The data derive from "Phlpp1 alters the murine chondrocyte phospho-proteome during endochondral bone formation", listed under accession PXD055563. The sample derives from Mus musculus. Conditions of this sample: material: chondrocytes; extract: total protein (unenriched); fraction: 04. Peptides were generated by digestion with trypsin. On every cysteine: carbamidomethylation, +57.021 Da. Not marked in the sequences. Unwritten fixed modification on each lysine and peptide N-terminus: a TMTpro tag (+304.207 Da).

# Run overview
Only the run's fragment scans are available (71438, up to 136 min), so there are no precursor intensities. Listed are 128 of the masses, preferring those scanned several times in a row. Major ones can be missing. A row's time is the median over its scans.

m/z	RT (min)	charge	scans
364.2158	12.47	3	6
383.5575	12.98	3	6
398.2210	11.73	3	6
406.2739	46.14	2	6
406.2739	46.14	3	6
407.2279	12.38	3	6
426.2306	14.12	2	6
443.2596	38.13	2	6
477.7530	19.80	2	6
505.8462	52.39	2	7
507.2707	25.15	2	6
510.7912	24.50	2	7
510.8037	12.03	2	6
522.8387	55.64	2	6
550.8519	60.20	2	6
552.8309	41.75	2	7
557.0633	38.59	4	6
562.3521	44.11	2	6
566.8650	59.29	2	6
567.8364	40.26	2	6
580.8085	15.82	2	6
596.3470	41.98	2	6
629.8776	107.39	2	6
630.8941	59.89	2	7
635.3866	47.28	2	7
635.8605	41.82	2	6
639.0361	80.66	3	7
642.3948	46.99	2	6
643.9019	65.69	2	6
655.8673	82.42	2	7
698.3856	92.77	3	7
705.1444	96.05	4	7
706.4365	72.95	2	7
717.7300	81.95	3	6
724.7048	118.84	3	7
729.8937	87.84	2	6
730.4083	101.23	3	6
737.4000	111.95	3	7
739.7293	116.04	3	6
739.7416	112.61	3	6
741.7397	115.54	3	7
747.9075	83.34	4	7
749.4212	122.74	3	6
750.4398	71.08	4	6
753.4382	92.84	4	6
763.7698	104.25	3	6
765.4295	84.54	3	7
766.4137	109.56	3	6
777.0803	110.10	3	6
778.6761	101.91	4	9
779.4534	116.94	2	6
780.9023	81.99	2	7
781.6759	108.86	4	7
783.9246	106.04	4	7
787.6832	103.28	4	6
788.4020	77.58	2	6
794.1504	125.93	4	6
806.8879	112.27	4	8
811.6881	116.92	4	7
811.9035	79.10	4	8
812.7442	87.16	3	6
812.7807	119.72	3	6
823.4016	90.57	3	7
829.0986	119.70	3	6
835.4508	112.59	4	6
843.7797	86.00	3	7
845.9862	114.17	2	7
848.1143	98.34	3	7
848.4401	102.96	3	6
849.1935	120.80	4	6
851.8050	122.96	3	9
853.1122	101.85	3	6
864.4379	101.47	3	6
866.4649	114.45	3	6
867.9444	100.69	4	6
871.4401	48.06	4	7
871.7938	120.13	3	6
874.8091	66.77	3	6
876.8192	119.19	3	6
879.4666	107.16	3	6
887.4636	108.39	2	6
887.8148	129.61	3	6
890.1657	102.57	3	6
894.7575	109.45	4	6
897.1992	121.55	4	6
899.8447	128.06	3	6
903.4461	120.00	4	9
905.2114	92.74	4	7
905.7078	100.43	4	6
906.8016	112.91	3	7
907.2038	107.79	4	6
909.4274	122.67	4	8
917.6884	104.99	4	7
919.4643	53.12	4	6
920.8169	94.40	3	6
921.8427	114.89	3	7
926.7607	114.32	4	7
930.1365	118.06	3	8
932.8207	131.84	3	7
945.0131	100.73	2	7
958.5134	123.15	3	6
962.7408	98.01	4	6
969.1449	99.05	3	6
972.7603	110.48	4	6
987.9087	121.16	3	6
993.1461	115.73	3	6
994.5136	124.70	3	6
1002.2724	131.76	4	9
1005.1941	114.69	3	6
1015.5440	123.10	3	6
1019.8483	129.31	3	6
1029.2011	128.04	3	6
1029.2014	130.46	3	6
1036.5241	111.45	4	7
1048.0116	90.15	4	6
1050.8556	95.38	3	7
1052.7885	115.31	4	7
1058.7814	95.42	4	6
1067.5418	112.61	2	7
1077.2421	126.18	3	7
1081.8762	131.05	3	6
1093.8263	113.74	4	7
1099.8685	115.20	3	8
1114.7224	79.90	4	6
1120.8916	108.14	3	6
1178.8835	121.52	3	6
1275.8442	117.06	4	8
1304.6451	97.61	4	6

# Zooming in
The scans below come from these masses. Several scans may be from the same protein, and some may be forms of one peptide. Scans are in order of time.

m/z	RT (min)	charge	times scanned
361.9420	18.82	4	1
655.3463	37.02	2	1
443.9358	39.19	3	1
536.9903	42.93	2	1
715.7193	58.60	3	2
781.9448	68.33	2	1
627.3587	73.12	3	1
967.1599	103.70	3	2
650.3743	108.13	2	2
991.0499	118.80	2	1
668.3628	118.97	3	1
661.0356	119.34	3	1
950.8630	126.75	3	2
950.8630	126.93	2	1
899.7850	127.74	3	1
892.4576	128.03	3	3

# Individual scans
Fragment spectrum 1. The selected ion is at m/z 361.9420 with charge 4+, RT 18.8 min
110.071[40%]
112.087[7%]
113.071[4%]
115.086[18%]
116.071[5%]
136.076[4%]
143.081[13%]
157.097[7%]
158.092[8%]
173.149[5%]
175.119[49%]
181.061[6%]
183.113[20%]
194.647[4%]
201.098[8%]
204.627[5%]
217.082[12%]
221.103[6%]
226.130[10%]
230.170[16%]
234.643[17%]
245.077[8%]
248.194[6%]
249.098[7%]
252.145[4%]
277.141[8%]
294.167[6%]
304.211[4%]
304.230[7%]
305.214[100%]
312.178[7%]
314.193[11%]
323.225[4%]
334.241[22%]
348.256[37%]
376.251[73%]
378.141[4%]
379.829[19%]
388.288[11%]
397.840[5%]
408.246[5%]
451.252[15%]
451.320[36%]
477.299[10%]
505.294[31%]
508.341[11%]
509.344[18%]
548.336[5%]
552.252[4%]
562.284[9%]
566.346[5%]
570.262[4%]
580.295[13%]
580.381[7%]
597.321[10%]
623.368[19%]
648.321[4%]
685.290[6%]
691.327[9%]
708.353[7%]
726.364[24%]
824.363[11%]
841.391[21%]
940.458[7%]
Possible peptides:
1) AEVDEEHRR: 99%
Fragment matches:
110.071[40%] = immonium H
112.087[7%] = immonium R-NH3
113.071[4%] = none
115.086[18%] = none
116.071[5%] = none
136.076[4%] = none
143.081[13%] = none
157.097[7%] = none
158.092[8%] = y_1-NH3
173.149[5%] = none
175.119[49%] = y_1
181.061[6%] = none
183.113[20%] = none
194.647[4%] = none
201.098[8%] = none
204.627[5%] = none
217.082[12%] = internal-DE-CO
221.103[6%] = none
226.130[10%] = y_3-NH3^2+
230.170[16%] = none
234.643[17%] = y_3^2+
245.077[8%] = internal-DE
248.194[6%] = none
249.098[7%] = none
252.145[4%] = none
277.141[8%] = none
294.167[6%] = internal-HR
304.211[4%] = none
304.230[7%] = none
305.214[100%] = cleaved tag
312.178[7%] = none
314.193[11%] = y_2-NH3
323.225[4%] = none
334.241[22%] = none
348.256[37%] = a_1
376.251[73%] = b_1
378.141[4%] = none
379.829[19%] = none
388.288[11%] = none
397.840[5%] = none
408.246[5%] = none
451.252[15%] = y_3-NH3
451.320[36%] = none
477.299[10%] = a_2
505.294[31%] = b_2
508.341[11%] = none
509.344[18%] = none
548.336[5%] = none
552.252[4%] = internal-EEHR
562.284[9%] = none
566.346[5%] = none
570.262[4%] = none
580.295[13%] = y_4-NH3
580.381[7%] = none
597.321[10%] = y_4
623.368[19%] = none
648.321[4%] = none
685.290[6%] = none
691.327[9%] = none
708.353[7%] = y_5-H2O
726.364[24%] = y_5
824.363[11%] = y_6-NH3
841.391[21%] = y_6
940.458[7%] = y_7

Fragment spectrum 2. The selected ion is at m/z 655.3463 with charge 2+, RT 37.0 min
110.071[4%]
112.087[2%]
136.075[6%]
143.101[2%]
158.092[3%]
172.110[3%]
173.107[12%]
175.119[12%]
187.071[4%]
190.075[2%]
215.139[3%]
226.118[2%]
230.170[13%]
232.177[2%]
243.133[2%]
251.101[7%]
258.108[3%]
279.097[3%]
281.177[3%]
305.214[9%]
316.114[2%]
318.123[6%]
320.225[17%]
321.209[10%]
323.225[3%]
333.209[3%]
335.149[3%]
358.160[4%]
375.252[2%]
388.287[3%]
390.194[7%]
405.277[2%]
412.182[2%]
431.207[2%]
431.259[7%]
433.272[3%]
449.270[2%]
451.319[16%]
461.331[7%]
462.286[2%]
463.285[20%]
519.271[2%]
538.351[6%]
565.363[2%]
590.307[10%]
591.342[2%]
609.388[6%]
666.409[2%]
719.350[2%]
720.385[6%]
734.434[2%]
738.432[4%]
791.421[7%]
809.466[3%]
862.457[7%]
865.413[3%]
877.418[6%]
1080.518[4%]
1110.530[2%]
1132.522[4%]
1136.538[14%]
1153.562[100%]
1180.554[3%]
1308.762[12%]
Possible peptides:
1) QGTEAAICR: 99%
Fragment matches:
110.071[4%] = none
112.087[2%] = immonium R-NH3
136.075[6%] = none
143.101[2%] = none
158.092[3%] = y_1-NH3
172.110[3%] = none
173.107[12%] = none
175.119[12%] = y_1
187.071[4%] = none
190.075[2%] = none
215.139[3%] = none
226.118[2%] = none
230.170[13%] = none
232.177[2%] = none
243.133[2%] = none
251.101[7%] = none
258.108[3%] = none
279.097[3%] = none
281.177[3%] = none
305.214[9%] = cleaved tag
316.114[2%] = none
318.123[6%] = y_2-NH3
320.225[17%] = none
321.209[10%] = none
323.225[3%] = none
333.209[3%] = none
335.149[3%] = y_2
358.160[4%] = none
375.252[2%] = none
388.287[3%] = none
390.194[7%] = none
405.277[2%] = a_1
412.182[2%] = none
431.207[2%] = y_3-NH3
431.259[7%] = none
433.272[3%] = b_1
449.270[2%] = none
451.319[16%] = none
461.331[7%] = none
462.286[2%] = none
463.285[20%] = none
519.271[2%] = y_4
538.351[6%] = none
565.363[2%] = none
590.307[10%] = y_5
591.342[2%] = b_3
609.388[6%] = none
666.409[2%] = none
719.350[2%] = y_6
720.385[6%] = b_4
734.434[2%] = none
738.432[4%] = none
791.421[7%] = b_5
809.466[3%] = none
862.457[7%] = b_6
865.413[3%] = none
877.418[6%] = y_8
1080.518[4%] = none
1110.530[2%] = none
1132.522[4%] = none
1136.538[14%] = none
1153.562[100%] = none
1180.554[3%] = none
1308.762[12%] = none

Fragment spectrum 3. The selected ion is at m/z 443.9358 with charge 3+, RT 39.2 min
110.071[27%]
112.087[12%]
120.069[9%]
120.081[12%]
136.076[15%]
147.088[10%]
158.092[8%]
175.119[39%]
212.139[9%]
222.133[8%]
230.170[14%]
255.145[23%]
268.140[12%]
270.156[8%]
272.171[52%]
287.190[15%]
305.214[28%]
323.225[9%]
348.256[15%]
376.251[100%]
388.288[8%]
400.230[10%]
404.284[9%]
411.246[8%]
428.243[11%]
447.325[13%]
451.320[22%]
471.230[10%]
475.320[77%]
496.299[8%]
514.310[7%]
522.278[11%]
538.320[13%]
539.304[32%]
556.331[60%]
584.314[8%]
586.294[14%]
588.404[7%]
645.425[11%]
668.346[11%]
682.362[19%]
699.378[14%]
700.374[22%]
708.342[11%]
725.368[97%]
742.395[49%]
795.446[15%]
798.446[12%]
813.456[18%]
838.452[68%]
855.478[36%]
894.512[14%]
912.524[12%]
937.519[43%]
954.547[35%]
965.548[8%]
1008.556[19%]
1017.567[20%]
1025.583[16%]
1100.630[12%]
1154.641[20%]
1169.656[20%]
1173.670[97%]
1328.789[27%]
Possible peptides:
1) AVLGEQRPR: 99%
Fragment matches:
110.071[27%] = none
112.087[12%] = immonium R-NH3
120.069[9%] = none
120.081[12%] = none
136.076[15%] = none
147.088[10%] = none
158.092[8%] = y_1-NH3
175.119[39%] = y_1
212.139[9%] = none
222.133[8%] = none
230.170[14%] = none
255.145[23%] = y_2-NH3
268.140[12%] = none
270.156[8%] = y_4-NH3^2+
272.171[52%] = y_2
287.190[15%] = none
305.214[28%] = cleaved tag
323.225[9%] = none
348.256[15%] = a_1
376.251[100%] = b_1
388.288[8%] = none
400.230[10%] = none
404.284[9%] = none
411.246[8%] = y_3-NH3
428.243[11%] = y_7^2+
447.325[13%] = a_2
451.320[22%] = none
471.230[10%] = internal-GEQR
475.320[77%] = b_2
496.299[8%] = none
514.310[7%] = none
522.278[11%] = none
538.320[13%] = y_4-H2O
539.304[32%] = y_4-NH3
556.331[60%] = y_4
584.314[8%] = none
586.294[14%] = none
588.404[7%] = b_3
645.425[11%] = b_4
668.346[11%] = y_5-NH3
682.362[19%] = none
699.378[14%] = none
700.374[22%] = none
708.342[11%] = none
725.368[97%] = y_6-NH3
742.395[49%] = y_6
795.446[15%] = none
798.446[12%] = none
813.456[18%] = none
838.452[68%] = y_7-NH3
855.478[36%] = y_7
894.512[14%] = none
912.524[12%] = none
937.519[43%] = y_8-NH3
954.547[35%] = y_8
965.548[8%] = none
1008.556[19%] = none
1017.567[20%] = none
1025.583[16%] = none
1100.630[12%] = none
1154.641[20%] = none
1169.656[20%] = none
1173.670[97%] = none
1328.789[27%] = none

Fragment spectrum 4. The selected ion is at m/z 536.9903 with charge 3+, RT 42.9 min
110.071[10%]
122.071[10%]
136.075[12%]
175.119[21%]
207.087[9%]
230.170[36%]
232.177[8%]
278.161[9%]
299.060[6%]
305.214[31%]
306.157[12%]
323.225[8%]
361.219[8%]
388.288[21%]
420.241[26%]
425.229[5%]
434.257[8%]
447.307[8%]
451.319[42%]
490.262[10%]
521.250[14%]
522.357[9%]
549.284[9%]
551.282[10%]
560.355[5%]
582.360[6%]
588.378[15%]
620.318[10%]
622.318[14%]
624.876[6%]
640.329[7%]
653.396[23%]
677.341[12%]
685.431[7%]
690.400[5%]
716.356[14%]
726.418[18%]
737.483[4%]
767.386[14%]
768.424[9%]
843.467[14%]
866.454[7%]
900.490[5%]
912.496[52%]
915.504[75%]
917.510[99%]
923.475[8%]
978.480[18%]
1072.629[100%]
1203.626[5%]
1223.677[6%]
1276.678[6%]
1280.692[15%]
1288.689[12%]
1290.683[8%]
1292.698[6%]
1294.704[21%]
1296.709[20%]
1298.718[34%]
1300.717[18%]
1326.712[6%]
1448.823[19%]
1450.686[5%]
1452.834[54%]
Possible peptides:
1) GKVPEESVR: 90%
Fragment matches:
110.071[10%] = none
122.071[10%] = none
136.075[12%] = none
175.119[21%] = y_1
207.087[9%] = none
230.170[36%] = none
232.177[8%] = none
278.161[9%] = none
299.060[6%] = none
305.214[31%] = cleaved tag
306.157[12%] = none
323.225[8%] = none
361.219[8%] = y_3
388.288[21%] = none
420.241[26%] = none
425.229[5%] = none
434.257[8%] = none
447.307[8%] = b_3^2+
451.319[42%] = none
490.262[10%] = y_4
521.250[14%] = none
522.357[9%] = none
549.284[9%] = none
551.282[10%] = none
560.355[5%] = b_5^2+
582.360[6%] = none
588.378[15%] = none
620.318[10%] = none
622.318[14%] = none
624.876[6%] = b_6^2+
640.329[7%] = none
653.396[23%] = none
677.341[12%] = none
685.431[7%] = none
690.400[5%] = none
716.356[14%] = y_6
726.418[18%] = none
737.483[4%] = none
767.386[14%] = none
768.424[9%] = none
843.467[14%] = none
866.454[7%] = none
900.490[5%] = none
912.496[52%] = none
915.504[75%] = none
917.510[99%] = none
923.475[8%] = none
978.480[18%] = none
1072.629[100%] = none
1203.626[5%] = none
1223.677[6%] = none
1276.678[6%] = none
1280.692[15%] = none
1288.689[12%] = none
1290.683[8%] = none
1292.698[6%] = none
1294.704[21%] = none
1296.709[20%] = none
1298.718[34%] = none
1300.717[18%] = none
1326.712[6%] = none
1448.823[19%] = none
1450.686[5%] = none
1452.834[54%] = none

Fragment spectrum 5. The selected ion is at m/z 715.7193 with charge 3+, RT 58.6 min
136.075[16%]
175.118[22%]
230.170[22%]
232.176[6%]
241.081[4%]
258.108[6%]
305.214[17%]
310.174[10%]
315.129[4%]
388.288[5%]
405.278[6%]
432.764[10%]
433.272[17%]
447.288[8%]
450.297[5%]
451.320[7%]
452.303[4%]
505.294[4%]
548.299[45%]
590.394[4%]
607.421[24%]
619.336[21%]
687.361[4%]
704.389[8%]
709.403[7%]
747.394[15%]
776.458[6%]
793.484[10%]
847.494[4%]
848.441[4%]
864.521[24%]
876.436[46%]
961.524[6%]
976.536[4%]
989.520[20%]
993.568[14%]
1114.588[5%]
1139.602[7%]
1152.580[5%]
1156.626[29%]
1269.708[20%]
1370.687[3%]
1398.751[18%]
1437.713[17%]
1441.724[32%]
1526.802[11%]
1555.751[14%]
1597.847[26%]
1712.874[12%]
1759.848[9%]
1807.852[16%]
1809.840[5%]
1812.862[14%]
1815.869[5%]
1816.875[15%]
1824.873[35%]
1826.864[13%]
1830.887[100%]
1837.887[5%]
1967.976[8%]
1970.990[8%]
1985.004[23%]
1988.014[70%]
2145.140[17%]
Possible peptides:
1) QDAQELYEAGEKR: 99%
Fragment matches:
136.075[16%] = immonium Y
175.118[22%] = y_1
230.170[22%] = none
232.176[6%] = none
241.081[4%] = none
258.108[6%] = internal-QE
305.214[17%] = cleaved tag
310.174[10%] = none
315.129[4%] = internal-DAQ
388.288[5%] = none
405.278[6%] = a_1
432.764[10%] = y_5^2+
433.272[17%] = b_1
447.288[8%] = none
450.297[5%] = none
451.320[7%] = none
452.303[4%] = none
505.294[4%] = none
548.299[45%] = b_2
590.394[4%] = y_2-NH3
607.421[24%] = y_2
619.336[21%] = b_3
687.361[4%] = none
704.389[8%] = none
709.403[7%] = none
747.394[15%] = b_4
776.458[6%] = y_4-NH3
793.484[10%] = y_4
847.494[4%] = y_5-NH3
848.441[4%] = a_5
864.521[24%] = y_5
876.436[46%] = b_5
961.524[6%] = a_6
976.536[4%] = y_6-NH3
989.520[20%] = b_6
993.568[14%] = y_6
1114.588[5%] = none
1139.602[7%] = y_7-NH3
1152.580[5%] = b_7
1156.626[29%] = y_7
1269.708[20%] = y_8
1370.687[3%] = none
1398.751[18%] = y_9
1437.713[17%] = none
1441.724[32%] = none
1526.802[11%] = y_10
1555.751[14%] = none
1597.847[26%] = y_11
1712.874[12%] = y_12
1759.848[9%] = none
1807.852[16%] = none
1809.840[5%] = none
1812.862[14%] = none
1815.869[5%] = none
1816.875[15%] = none
1824.873[35%] = none
1826.864[13%] = none
1830.887[100%] = none
1837.887[5%] = none
1967.976[8%] = none
1970.990[8%] = none
1985.004[23%] = none
1988.014[70%] = none
2145.140[17%] = precursor

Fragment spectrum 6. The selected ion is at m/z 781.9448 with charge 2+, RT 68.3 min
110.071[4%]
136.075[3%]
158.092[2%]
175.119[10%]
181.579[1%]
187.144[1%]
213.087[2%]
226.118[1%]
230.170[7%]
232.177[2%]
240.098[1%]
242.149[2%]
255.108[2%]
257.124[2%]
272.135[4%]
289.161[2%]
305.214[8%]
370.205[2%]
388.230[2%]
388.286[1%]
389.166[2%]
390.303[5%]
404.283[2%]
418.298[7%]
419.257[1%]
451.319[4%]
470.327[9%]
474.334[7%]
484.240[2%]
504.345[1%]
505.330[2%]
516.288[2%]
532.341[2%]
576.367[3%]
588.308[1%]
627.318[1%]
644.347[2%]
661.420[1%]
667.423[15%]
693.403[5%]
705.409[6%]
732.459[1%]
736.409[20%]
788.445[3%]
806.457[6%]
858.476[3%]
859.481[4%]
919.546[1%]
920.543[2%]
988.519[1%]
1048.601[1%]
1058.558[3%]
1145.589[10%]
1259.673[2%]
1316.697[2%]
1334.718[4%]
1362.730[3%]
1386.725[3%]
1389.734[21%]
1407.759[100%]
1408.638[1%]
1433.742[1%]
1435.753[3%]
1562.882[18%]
Possible peptides:
1) LSAETLQQVNR: 99%
Fragment matches:
110.071[4%] = none
136.075[3%] = none
158.092[2%] = y_1-NH3
175.119[10%] = y_1
181.579[1%] = none
187.144[1%] = none
213.087[2%] = none
226.118[1%] = none
230.170[7%] = none
232.177[2%] = none
240.098[1%] = none
242.149[2%] = none
255.108[2%] = none
257.124[2%] = none
272.135[4%] = y_2-NH3
289.161[2%] = y_2
305.214[8%] = cleaved tag
370.205[2%] = internal-LQQ
388.230[2%] = y_3
388.286[1%] = none
389.166[2%] = internal-SAET
390.303[5%] = a_1
404.283[2%] = none
418.298[7%] = b_1
419.257[1%] = none
451.319[4%] = none
470.327[9%] = none
474.334[7%] = none
484.240[2%] = none
504.345[1%] = none
505.330[2%] = b_2
516.288[2%] = y_4
532.341[2%] = none
576.367[3%] = b_3
588.308[1%] = none
627.318[1%] = y_5-NH3
644.347[2%] = y_5
661.420[1%] = none
667.423[15%] = none
693.403[5%] = none
705.409[6%] = b_4
732.459[1%] = none
736.409[20%] = none
788.445[3%] = b_5-H2O
806.457[6%] = b_5
858.476[3%] = y_7
859.481[4%] = none
919.546[1%] = b_6
920.543[2%] = none
988.519[1%] = none
1048.601[1%] = none
1058.558[3%] = y_9
1145.589[10%] = y_10
1259.673[2%] = none
1316.697[2%] = none
1334.718[4%] = none
1362.730[3%] = none
1386.725[3%] = none
1389.734[21%] = none
1407.759[100%] = none
1408.638[1%] = none
1433.742[1%] = none
1435.753[3%] = none
1562.882[18%] = precursor

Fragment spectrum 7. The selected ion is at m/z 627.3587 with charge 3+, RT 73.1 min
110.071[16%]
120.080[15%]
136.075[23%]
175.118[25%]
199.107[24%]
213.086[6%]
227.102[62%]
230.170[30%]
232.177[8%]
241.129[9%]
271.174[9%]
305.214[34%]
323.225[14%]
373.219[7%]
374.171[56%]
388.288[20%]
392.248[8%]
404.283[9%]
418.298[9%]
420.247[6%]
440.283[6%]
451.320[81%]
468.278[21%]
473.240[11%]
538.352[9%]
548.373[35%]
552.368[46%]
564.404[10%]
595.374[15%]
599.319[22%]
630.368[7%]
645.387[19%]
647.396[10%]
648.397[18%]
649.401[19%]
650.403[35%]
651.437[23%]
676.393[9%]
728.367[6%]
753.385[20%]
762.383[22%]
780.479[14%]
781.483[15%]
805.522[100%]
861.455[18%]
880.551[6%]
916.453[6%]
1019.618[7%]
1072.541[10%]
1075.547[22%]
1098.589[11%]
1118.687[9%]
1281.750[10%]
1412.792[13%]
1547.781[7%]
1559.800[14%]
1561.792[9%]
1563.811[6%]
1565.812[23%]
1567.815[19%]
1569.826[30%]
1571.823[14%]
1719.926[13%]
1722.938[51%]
Possible peptides:
1) YMYVVDTRPK: 99%
Fragment matches:
110.071[16%] = none
120.080[15%] = none
136.075[23%] = immonium Y
175.118[25%] = none
199.107[24%] = none
213.086[6%] = none
227.102[62%] = none
230.170[30%] = none
232.177[8%] = none
241.129[9%] = none
271.174[9%] = none
305.214[34%] = cleaved tag
323.225[14%] = none
373.219[7%] = none
374.171[56%] = none
388.288[20%] = none
392.248[8%] = none
404.283[9%] = none
418.298[9%] = none
420.247[6%] = none
440.283[6%] = a_1
451.320[81%] = y_1
468.278[21%] = b_1
473.240[11%] = none
538.352[9%] = none
548.373[35%] = y_2
552.368[46%] = none
564.404[10%] = none
595.374[15%] = none
599.319[22%] = b_2
630.368[7%] = none
645.387[19%] = none
647.396[10%] = none
648.397[18%] = none
649.401[19%] = none
650.403[35%] = none
651.437[23%] = none
676.393[9%] = none
728.367[6%] = none
753.385[20%] = none
762.383[22%] = b_3
780.479[14%] = none
781.483[15%] = none
805.522[100%] = y_4
861.455[18%] = b_4
880.551[6%] = none
916.453[6%] = none
1019.618[7%] = y_6
1072.541[10%] = none
1075.547[22%] = b_6
1098.589[11%] = none
1118.687[9%] = y_7
1281.750[10%] = y_8
1412.792[13%] = y_9
1547.781[7%] = none
1559.800[14%] = none
1561.792[9%] = none
1563.811[6%] = none
1565.812[23%] = none
1567.815[19%] = none
1569.826[30%] = none
1571.823[14%] = none
1719.926[13%] = none
1722.938[51%] = none

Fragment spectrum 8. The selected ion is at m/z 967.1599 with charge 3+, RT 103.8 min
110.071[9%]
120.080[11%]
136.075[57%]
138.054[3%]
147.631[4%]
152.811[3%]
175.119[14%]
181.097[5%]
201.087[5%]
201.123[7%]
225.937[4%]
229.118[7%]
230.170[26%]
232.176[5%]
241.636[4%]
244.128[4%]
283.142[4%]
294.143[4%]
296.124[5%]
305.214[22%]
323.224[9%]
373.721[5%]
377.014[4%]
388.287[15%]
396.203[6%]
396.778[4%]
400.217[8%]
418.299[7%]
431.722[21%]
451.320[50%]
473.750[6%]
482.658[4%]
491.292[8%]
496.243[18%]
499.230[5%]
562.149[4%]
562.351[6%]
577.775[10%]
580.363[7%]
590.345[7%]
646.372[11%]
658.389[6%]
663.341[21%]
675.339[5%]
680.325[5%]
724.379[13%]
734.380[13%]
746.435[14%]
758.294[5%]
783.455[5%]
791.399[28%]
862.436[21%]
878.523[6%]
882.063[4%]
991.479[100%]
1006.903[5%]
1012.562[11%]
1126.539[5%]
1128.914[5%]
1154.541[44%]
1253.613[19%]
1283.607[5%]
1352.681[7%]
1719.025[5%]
Possible peptides: no reliable match

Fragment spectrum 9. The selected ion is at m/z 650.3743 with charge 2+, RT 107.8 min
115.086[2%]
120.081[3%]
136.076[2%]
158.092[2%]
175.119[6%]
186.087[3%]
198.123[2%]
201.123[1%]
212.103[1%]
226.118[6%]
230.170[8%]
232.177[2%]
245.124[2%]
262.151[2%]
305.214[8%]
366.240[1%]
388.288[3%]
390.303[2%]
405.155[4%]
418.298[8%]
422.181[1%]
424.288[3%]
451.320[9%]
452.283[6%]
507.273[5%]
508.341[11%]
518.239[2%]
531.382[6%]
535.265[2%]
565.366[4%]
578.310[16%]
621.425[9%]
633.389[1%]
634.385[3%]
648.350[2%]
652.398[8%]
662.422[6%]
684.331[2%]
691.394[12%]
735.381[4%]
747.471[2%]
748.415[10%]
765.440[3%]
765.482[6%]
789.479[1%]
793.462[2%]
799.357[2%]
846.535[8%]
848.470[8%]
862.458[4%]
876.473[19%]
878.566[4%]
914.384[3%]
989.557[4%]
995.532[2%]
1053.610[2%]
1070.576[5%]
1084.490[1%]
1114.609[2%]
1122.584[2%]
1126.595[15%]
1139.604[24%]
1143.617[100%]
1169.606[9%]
Possible peptides:
1) FLSILCSR: 99%
Fragment matches:
115.086[2%] = none
120.081[3%] = immonium F
136.076[2%] = none
158.092[2%] = y_1-NH3
175.119[6%] = y_1
186.087[3%] = none
198.123[2%] = none
201.123[1%] = none
212.103[1%] = none
226.118[6%] = none
230.170[8%] = none
232.177[2%] = none
245.124[2%] = y_2-NH3
262.151[2%] = y_2
305.214[8%] = cleaved tag
366.240[1%] = none
388.288[3%] = none
390.303[2%] = none
405.155[4%] = y_3-NH3
418.298[8%] = none
422.181[1%] = y_3
424.288[3%] = a_1
451.320[9%] = none
452.283[6%] = b_1
507.273[5%] = none
508.341[11%] = none
518.239[2%] = y_4-NH3
531.382[6%] = none
535.265[2%] = y_4
565.366[4%] = b_2
578.310[16%] = none
621.425[9%] = none
633.389[1%] = none
634.385[3%] = b_3-H2O
648.350[2%] = y_5
652.398[8%] = b_3
662.422[6%] = none
684.331[2%] = none
691.394[12%] = none
735.381[4%] = y_6
747.471[2%] = b_4-H2O
748.415[10%] = none
765.440[3%] = none
765.482[6%] = b_4
789.479[1%] = none
793.462[2%] = none
799.357[2%] = none
846.535[8%] = none
848.470[8%] = y_7
862.458[4%] = none
876.473[19%] = none
878.566[4%] = b_5
914.384[3%] = none
989.557[4%] = none
995.532[2%] = none
1053.610[2%] = none
1070.576[5%] = none
1084.490[1%] = none
1114.609[2%] = none
1122.584[2%] = none
1126.595[15%] = none
1139.604[24%] = none
1143.617[100%] = none
1169.606[9%] = none

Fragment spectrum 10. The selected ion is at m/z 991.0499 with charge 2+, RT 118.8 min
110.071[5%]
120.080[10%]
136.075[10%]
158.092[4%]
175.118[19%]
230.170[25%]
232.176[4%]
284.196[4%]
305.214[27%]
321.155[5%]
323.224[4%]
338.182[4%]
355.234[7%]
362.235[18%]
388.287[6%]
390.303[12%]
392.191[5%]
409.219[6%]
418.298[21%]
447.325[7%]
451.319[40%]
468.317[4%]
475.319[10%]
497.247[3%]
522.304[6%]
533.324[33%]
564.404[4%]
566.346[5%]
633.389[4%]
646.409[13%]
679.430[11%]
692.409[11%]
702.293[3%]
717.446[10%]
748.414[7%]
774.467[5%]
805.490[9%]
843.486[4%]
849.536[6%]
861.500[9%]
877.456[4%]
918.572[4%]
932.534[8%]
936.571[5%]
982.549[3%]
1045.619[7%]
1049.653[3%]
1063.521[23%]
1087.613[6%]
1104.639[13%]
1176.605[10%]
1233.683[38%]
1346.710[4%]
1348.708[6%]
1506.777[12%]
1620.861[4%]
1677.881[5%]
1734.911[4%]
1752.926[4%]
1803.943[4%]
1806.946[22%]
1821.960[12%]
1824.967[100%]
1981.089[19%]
Possible peptides:
1) GLGTDEDAIIGILAYR: 99%
Fragment matches:
110.071[5%] = none
120.080[10%] = none
136.075[10%] = immonium Y
158.092[4%] = y_1-NH3
175.118[19%] = y_1
230.170[25%] = none
232.176[4%] = none
284.196[4%] = internal-IIG
305.214[27%] = cleaved tag
321.155[5%] = y_2-NH3
323.224[4%] = none
338.182[4%] = y_2
355.234[7%] = internal-AIIG
362.235[18%] = b_1
388.287[6%] = none
390.303[12%] = none
392.191[5%] = y_3-NH3
409.219[6%] = y_3
418.298[21%] = none
447.325[7%] = a_2
451.319[40%] = none
468.317[4%] = none
475.319[10%] = b_2
497.247[3%] = none
522.304[6%] = y_4
533.324[33%] = none
564.404[4%] = none
566.346[5%] = none
633.389[4%] = b_4
646.409[13%] = none
679.430[11%] = none
692.409[11%] = y_6
702.293[3%] = none
717.446[10%] = none
748.414[7%] = b_5
774.467[5%] = none
805.490[9%] = y_7
843.486[4%] = none
849.536[6%] = none
861.500[9%] = none
877.456[4%] = b_6
918.572[4%] = y_8
932.534[8%] = none
936.571[5%] = none
982.549[3%] = none
1045.619[7%] = none
1049.653[3%] = none
1063.521[23%] = b_8
1087.613[6%] = y_10-NH3
1104.639[13%] = y_10
1176.605[10%] = b_9
1233.683[38%] = y_11
1346.710[4%] = b_11
1348.708[6%] = y_12
1506.777[12%] = y_14
1620.861[4%] = none
1677.881[5%] = none
1734.911[4%] = none
1752.926[4%] = none
1803.943[4%] = none
1806.946[22%] = none
1821.960[12%] = none
1824.967[100%] = none
1981.089[19%] = precursor

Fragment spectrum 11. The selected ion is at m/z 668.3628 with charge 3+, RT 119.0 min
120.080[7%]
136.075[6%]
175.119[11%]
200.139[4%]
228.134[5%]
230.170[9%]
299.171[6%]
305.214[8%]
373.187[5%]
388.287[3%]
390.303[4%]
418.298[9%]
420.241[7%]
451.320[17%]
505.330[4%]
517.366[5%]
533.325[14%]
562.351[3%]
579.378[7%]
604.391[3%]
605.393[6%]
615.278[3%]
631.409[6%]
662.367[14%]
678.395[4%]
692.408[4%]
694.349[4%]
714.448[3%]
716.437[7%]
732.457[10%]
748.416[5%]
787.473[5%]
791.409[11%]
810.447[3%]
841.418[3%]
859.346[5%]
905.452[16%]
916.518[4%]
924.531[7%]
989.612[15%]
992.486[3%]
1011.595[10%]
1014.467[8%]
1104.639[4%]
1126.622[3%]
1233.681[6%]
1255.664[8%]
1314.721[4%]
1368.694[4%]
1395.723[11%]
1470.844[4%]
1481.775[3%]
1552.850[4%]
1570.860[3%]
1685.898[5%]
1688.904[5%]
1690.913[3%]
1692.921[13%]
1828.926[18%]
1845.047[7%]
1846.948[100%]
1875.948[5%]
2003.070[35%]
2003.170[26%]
Possible peptides:
1) GLGTDEDAIIGILAYR + a sodium ion in place of a proton (+21.982 Da) (site open): 40%
2) DLEDGEVPQHAGK: 25%
The fragments do not clearly separate these candidates.
Fragment matches (first sequence):
120.080[7%] = none
136.075[6%] = immonium Y
175.119[11%] = y_1
200.139[4%] = none
228.134[5%] = none
230.170[9%] = none
299.171[6%] = none
305.214[8%] = cleaved tag
373.187[5%] = none
388.287[3%] = none
390.303[4%] = none
418.298[9%] = none
420.241[7%] = none
451.320[17%] = none
505.330[4%] = none
517.366[5%] = none
533.325[14%] = none
562.351[3%] = none
579.378[7%] = none
604.391[3%] = none
605.393[6%] = none
615.278[3%] = none
631.409[6%] = none
662.367[14%] = none
678.395[4%] = none
692.408[4%] = y_6
694.349[4%] = none
714.448[3%] = none
716.437[7%] = none
732.457[10%] = none
748.416[5%] = b_5
787.473[5%] = none
791.409[11%] = none
810.447[3%] = none
841.418[3%] = none
859.346[5%] = none
905.452[16%] = none
916.518[4%] = none
924.531[7%] = none
989.612[15%] = y_9
992.486[3%] = none
1011.595[10%] = none
1014.467[8%] = b_7
1104.639[4%] = none
1126.622[3%] = y_10
1233.681[6%] = none
1255.664[8%] = y_11
1314.721[4%] = none
1368.694[4%] = b_11
1395.723[11%] = none
1470.844[4%] = none
1481.775[3%] = b_12
1552.850[4%] = none
1570.860[3%] = none
1685.898[5%] = none
1688.904[5%] = none
1690.913[3%] = none
1692.921[13%] = none
1828.926[18%] = none
1845.047[7%] = none
1846.948[100%] = none
1875.948[5%] = none
2003.070[35%] = precursor
2003.170[26%] = none

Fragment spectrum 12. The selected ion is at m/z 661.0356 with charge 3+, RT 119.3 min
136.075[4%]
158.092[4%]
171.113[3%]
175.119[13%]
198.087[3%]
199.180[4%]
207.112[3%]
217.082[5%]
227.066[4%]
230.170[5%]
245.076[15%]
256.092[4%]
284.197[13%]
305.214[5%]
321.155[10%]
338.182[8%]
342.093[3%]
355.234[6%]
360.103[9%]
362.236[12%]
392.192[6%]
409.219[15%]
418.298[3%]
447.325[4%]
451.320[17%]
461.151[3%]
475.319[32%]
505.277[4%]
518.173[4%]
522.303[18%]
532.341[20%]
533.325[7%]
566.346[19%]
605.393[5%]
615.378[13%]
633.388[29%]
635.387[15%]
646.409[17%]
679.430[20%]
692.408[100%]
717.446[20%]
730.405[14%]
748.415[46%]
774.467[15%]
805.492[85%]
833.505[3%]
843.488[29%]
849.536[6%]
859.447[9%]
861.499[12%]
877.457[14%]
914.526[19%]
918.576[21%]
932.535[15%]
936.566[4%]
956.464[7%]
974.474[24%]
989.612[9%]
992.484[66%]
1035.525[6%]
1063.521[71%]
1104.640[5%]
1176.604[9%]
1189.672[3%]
Same neutral mass as scan 10, at another charge. The peaks in common include scan 10's y_1, y_2, y_3, y_4, y_6, y_7, y_8 and y_10.
Possible peptides:
1) GLGTDEDAIIGILAYR: 99%
Fragment matches:
136.075[4%] = immonium Y
158.092[4%] = y_1-NH3
171.113[3%] = internal-LG
175.119[13%] = y_1
198.087[3%] = none
199.180[4%] = none
207.112[3%] = none
217.082[5%] = internal-TD
227.066[4%] = internal-DE-H2O
230.170[5%] = none
245.076[15%] = internal-DE
256.092[4%] = none
284.197[13%] = internal-IIG
305.214[5%] = cleaved tag
321.155[10%] = y_2-NH3
338.182[8%] = y_2
342.093[3%] = internal-DED-H2O
355.234[6%] = internal-AIIG
360.103[9%] = internal-DED
362.236[12%] = b_1
392.192[6%] = y_3-NH3
409.219[15%] = y_3
418.298[3%] = none
447.325[4%] = a_2
451.320[17%] = none
461.151[3%] = internal-TDED
475.319[32%] = b_2
505.277[4%] = y_4-NH3
518.173[4%] = none
522.303[18%] = y_4
532.341[20%] = b_3
533.325[7%] = none
566.346[19%] = none
605.393[5%] = a_4
615.378[13%] = b_4-H2O
633.388[29%] = b_4
635.387[15%] = y_5
646.409[17%] = none
679.430[20%] = none
692.408[100%] = y_6
717.446[20%] = none
730.405[14%] = b_5-H2O
748.415[46%] = b_5
774.467[15%] = none
805.492[85%] = y_7
833.505[3%] = none
843.488[29%] = none
849.536[6%] = none
859.447[9%] = b_6-H2O
861.499[12%] = none
877.457[14%] = b_6
914.526[19%] = none
918.576[21%] = y_8
932.535[15%] = none
936.566[4%] = none
956.464[7%] = none
974.474[24%] = b_7-H2O
989.612[9%] = y_9
992.484[66%] = b_7
1035.525[6%] = a_8
1063.521[71%] = b_8
1104.640[5%] = y_10
1176.604[9%] = b_9
1189.672[3%] = none
Probable second peptide in the scan: IDLAGSALSGILDK, charge 3, m/z 661.07; its peaks: y_1 451.32, b_2 533.33, y_2 566.35, b_3 646.41, y_3 679.43, b_4 717.45, b_5 774.47, y_5 849.54, b_6 861.50, b_7 932.54, y_6 936.57, b_10 1189.67

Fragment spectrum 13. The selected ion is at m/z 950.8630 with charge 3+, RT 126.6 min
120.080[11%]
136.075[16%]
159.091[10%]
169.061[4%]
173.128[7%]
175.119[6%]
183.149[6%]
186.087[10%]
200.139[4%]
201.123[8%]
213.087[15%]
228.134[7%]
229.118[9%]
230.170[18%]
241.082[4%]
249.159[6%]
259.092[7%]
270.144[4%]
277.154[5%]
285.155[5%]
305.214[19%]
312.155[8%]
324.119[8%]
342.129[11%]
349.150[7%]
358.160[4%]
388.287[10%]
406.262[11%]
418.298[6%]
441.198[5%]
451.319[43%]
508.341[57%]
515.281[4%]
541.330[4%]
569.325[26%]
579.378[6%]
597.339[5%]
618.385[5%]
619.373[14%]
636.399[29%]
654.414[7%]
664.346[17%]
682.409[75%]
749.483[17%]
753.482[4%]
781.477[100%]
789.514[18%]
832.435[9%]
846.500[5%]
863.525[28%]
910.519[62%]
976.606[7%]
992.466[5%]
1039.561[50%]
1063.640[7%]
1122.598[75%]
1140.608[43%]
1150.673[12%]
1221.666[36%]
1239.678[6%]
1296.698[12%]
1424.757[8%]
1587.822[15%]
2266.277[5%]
Possible peptides:
1) TYIVEETVGQYLSSINLQGK: 99%
Fragment matches:
120.080[11%] = none
136.075[16%] = immonium Y
159.091[10%] = none
169.061[4%] = none
173.128[7%] = internal-TV-CO
175.119[6%] = none
183.149[6%] = none
186.087[10%] = internal-GQ
200.139[4%] = internal-IN-CO
201.123[8%] = internal-TV
213.087[15%] = none
228.134[7%] = internal-IN
229.118[9%] = internal-VE
230.170[18%] = none
241.082[4%] = internal-EE-H2O
249.159[6%] = internal-YI-CO
259.092[7%] = internal-EE
270.144[4%] = none
277.154[5%] = internal-YI
285.155[5%] = internal-VGQ
305.214[19%] = cleaved tag
312.155[8%] = none
324.119[8%] = none
342.129[11%] = none
349.150[7%] = internal-GQY
358.160[4%] = internal-VEE
388.287[10%] = none
406.262[11%] = b_1
418.298[6%] = none
441.198[5%] = none
451.319[43%] = y_1
508.341[57%] = y_2
515.281[4%] = none
541.330[4%] = a_2
569.325[26%] = b_2
579.378[6%] = none
597.339[5%] = none
618.385[5%] = y_3-H2O
619.373[14%] = y_3-NH3
636.399[29%] = y_3
654.414[7%] = a_3
664.346[17%] = none
682.409[75%] = b_3
749.483[17%] = y_4
753.482[4%] = a_4
781.477[100%] = b_4
789.514[18%] = none
832.435[9%] = none
846.500[5%] = y_5-NH3
863.525[28%] = y_5
910.519[62%] = b_5
976.606[7%] = y_6
992.466[5%] = none
1039.561[50%] = b_6
1063.640[7%] = y_7
1122.598[75%] = b_7-H2O
1140.608[43%] = b_7
1150.673[12%] = y_8
1221.666[36%] = b_8-H2O
1239.678[6%] = b_8
1296.698[12%] = b_9
1424.757[8%] = b_10
1587.822[15%] = b_11
2266.277[5%] = none

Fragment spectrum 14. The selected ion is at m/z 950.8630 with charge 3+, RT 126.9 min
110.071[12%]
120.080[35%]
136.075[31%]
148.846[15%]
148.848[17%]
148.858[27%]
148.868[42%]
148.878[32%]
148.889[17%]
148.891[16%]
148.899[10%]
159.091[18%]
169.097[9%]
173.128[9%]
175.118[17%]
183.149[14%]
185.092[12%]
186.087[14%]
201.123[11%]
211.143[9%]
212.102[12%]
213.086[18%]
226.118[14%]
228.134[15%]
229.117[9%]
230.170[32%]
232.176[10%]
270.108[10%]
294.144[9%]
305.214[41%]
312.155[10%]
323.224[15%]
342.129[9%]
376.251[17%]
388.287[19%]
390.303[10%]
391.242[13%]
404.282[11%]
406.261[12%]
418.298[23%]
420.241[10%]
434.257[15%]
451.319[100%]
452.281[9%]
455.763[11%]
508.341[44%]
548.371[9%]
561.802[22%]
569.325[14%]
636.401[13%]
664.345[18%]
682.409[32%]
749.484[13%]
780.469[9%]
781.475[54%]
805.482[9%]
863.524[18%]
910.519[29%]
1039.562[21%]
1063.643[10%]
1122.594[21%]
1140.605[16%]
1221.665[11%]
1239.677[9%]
Same precursor as scan 13 and at about the same time. Recurring here: scan 13's b_7, b_8, y_1, y_2, y_3, y_4, y_5 and y_7.
Possible peptides:
1) TYIVEETVGQYLSSINLQGK: 99%
Fragment matches:
110.071[12%] = none
120.080[35%] = none
136.075[31%] = immonium Y
148.846[15%] = none
148.848[17%] = none
148.858[27%] = none
148.868[42%] = none
148.878[32%] = none
148.889[17%] = none
148.891[16%] = none
148.899[10%] = none
159.091[18%] = none
169.097[9%] = none
173.128[9%] = none
175.118[17%] = none
183.149[14%] = none
185.092[12%] = none
186.087[14%] = none
201.123[11%] = none
211.143[9%] = none
212.102[12%] = none
213.086[18%] = none
226.118[14%] = none
228.134[15%] = none
229.117[9%] = none
230.170[32%] = none
232.176[10%] = none
270.108[10%] = none
294.144[9%] = none
305.214[41%] = cleaved tag
312.155[10%] = none
323.224[15%] = none
342.129[9%] = none
376.251[17%] = none
388.287[19%] = none
390.303[10%] = none
391.242[13%] = none
404.282[11%] = none
406.261[12%] = b_1
418.298[23%] = none
420.241[10%] = none
434.257[15%] = none
451.319[100%] = y_1
452.281[9%] = none
455.763[11%] = none
508.341[44%] = y_2
548.371[9%] = none
561.802[22%] = none
569.325[14%] = b_2
636.401[13%] = y_3
664.345[18%] = none
682.409[32%] = b_3
749.484[13%] = y_4
780.469[9%] = none
781.475[54%] = b_4
805.482[9%] = none
863.524[18%] = y_5
910.519[29%] = b_5
1039.562[21%] = b_6
1063.643[10%] = y_7
1122.594[21%] = b_7-H2O
1140.605[16%] = b_7
1221.665[11%] = b_8-H2O
1239.677[9%] = b_8

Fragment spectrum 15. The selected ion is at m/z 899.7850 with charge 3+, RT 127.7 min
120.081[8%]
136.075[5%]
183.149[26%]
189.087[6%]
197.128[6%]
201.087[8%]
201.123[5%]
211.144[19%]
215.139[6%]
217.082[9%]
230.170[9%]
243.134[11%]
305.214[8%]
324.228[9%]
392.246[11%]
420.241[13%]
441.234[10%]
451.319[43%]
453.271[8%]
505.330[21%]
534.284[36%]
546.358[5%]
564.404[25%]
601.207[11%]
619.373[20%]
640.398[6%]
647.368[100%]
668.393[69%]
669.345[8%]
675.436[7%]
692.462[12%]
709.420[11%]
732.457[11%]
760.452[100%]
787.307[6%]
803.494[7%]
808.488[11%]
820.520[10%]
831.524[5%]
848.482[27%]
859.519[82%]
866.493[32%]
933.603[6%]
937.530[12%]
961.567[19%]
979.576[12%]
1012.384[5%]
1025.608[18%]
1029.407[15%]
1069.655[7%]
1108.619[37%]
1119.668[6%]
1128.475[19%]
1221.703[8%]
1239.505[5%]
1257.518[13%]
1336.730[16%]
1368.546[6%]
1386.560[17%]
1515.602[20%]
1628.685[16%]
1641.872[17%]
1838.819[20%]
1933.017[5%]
Possible peptides:
1) DNLIVPILEEEVQNSVSGESEA with a sodium ion in place of a proton (+21.982 Da); the site is not settled: 90%
Fragment matches:
120.081[8%] = none
136.075[5%] = none
183.149[26%] = internal-PI-CO
189.087[6%] = internal-ES-CO
197.128[6%] = internal-VP
201.087[8%] = none
201.123[5%] = none
211.144[19%] = internal-PI
215.139[6%] = internal-LE-CO
217.082[9%] = internal-ES
230.170[9%] = none
243.134[11%] = internal-LE
305.214[8%] = cleaved tag
324.228[9%] = internal-PIL
392.246[11%] = a_1
420.241[13%] = b_1
441.234[10%] = none
451.319[43%] = none
453.271[8%] = internal-PILE
505.330[21%] = none
534.284[36%] = b_2
546.358[5%] = none
564.404[25%] = none
601.207[11%] = y_6
619.373[20%] = a_3
640.398[6%] = none
647.368[100%] = b_3
668.393[69%] = none
669.345[8%] = none
675.436[7%] = none
692.462[12%] = none
709.420[11%] = none
732.457[11%] = a_4
760.452[100%] = b_4
787.307[6%] = y_8
803.494[7%] = none
808.488[11%] = none
820.520[10%] = none
831.524[5%] = a_5
848.482[27%] = none
859.519[82%] = b_5
866.493[32%] = none
933.603[6%] = none
937.530[12%] = none
961.567[19%] = none
979.576[12%] = none
1012.384[5%] = y_10-NH3
1025.608[18%] = none
1029.407[15%] = y_10
1069.655[7%] = b_7
1108.619[37%] = none
1119.668[6%] = none
1128.475[19%] = y_11
1221.703[8%] = none
1239.505[5%] = y_12-H2O
1257.518[13%] = y_12
1336.730[16%] = none
1368.546[6%] = y_13-H2O
1386.560[17%] = y_13
1515.602[20%] = y_14
1628.685[16%] = y_15
1641.872[17%] = none
1838.819[20%] = y_17
1933.017[5%] = none

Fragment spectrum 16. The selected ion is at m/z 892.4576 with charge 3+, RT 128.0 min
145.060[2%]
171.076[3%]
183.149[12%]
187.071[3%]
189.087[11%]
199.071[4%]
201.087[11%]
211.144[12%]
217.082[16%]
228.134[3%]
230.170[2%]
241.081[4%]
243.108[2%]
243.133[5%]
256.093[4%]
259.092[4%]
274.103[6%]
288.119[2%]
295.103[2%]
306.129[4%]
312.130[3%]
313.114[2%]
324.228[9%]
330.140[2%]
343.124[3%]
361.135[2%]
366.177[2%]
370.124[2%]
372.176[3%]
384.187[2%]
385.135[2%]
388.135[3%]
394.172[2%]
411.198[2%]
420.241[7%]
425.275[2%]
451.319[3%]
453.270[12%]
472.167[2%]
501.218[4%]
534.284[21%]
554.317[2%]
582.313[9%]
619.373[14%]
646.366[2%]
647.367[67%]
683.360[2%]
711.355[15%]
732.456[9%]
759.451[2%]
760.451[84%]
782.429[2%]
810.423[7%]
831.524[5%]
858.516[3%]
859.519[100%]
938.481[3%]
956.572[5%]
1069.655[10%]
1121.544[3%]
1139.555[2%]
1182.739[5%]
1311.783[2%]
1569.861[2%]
Against scan 15, the neutral mass is about 21.98 Da lighter. Recurring here: that scan's b_1, b_2, b_3, b_4, b_5 and b_7.
Possible peptides:
1) DNLIVPILEEEVQNSVSGESEA: 99%
Fragment matches:
145.060[2%] = internal-SG
171.076[3%] = none
183.149[12%] = internal-PI-CO
187.071[3%] = internal-GE
189.087[11%] = internal-ES-CO
199.071[4%] = internal-ES-H2O
201.087[11%] = y_2-H2O
211.144[12%] = internal-PI
217.082[16%] = internal-ES
228.134[3%] = internal-NL
230.170[2%] = none
241.081[4%] = internal-EE-H2O
243.108[2%] = internal-QN
243.133[5%] = internal-LE
256.093[4%] = internal-SGE-H2O
259.092[4%] = internal-EE
274.103[6%] = internal-SGE
288.119[2%] = y_3-H2O
295.103[2%] = none
306.129[4%] = y_3
312.130[3%] = internal-QNS-H2O
313.114[2%] = none
324.228[9%] = internal-PIL
330.140[2%] = internal-QNS
343.124[3%] = none
361.135[2%] = internal-SGES
366.177[2%] = none
370.124[2%] = internal-EEE-H2O
372.176[3%] = internal-LEE
384.187[2%] = none
385.135[2%] = none
388.135[3%] = internal-EEE
394.172[2%] = none
411.198[2%] = none
420.241[7%] = b_1
425.275[2%] = none
451.319[3%] = none
453.270[12%] = internal-PILE
472.167[2%] = none
501.218[4%] = internal-LEEE
534.284[21%] = b_2
554.317[2%] = none
582.313[9%] = internal-PILEE
619.373[14%] = a_3
646.366[2%] = none
647.367[67%] = b_3
683.360[2%] = none
711.355[15%] = internal-PILEEE
732.456[9%] = a_4
759.451[2%] = none
760.451[84%] = b_4
782.429[2%] = none
810.423[7%] = none
831.524[5%] = a_5
858.516[3%] = none
859.519[100%] = b_5
938.481[3%] = none
956.572[5%] = b_6
1069.655[10%] = b_7
1121.544[3%] = none
1139.555[2%] = none
1182.739[5%] = b_8
1311.783[2%] = b_9
1569.861[2%] = b_11

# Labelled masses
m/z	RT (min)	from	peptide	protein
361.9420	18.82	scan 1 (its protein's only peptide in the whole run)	AEVDEEHRR	Bloc1s5 (rests on one peptide)
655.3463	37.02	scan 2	QGTEAAICR	Mtmr6
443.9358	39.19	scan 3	AVLGEQRPR	Tcf25
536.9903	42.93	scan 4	GKVPEESVR	Hdac6
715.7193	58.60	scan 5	QDAQELYEAGEKR	Anxa4
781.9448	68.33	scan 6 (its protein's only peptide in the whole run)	LSAETLQQVNR	Pus1 (rests on one peptide)
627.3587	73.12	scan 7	YMYVVDTRPK	Mtmr6
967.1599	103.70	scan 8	no label	-
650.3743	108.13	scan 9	FLSILCSR	Anxa4
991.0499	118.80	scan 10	GLGTDEDAIIGILAYR	Anxa4
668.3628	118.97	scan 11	GLGTDEDAIIGILAYR, carrying a sodium ion in place of a proton (+21.982 Da) at an undetermined site (only a guess)	Anxa4, if the peptide is right
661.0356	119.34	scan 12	GLGTDEDAIIGILAYR	Anxa4
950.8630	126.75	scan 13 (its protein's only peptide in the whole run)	TYIVEETVGQYLSSINLQGK	Odr4 (rests on one peptide)
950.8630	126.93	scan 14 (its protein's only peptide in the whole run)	TYIVEETVGQYLSSINLQGK	Odr4 (rests on one peptide)
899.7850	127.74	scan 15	DNLIVPILEEEVQNSVSGESEA with a sodium ion in place of a proton (+21.982 Da); the site is not settled	Mob4
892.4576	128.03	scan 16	DNLIVPILEEEVQNSVSGESEA	Mob4

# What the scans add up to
- Scans 2 and 7: 2 peptides of Phosphatidylinositol-3,5-bisphosphate 3-phosphatase MTMR6 (Mtmr6, Q8VE11). These scans cover residues 194-202 and 233-242 of its 617 residues.
- Scans 5, 9, 10 and 12: 3 peptides of Annexin A4 (Anxa4, P97429). These scans cover residues 29-44, 173-185 and 193-200 of its 319 residues. Scan 11 may belong here too.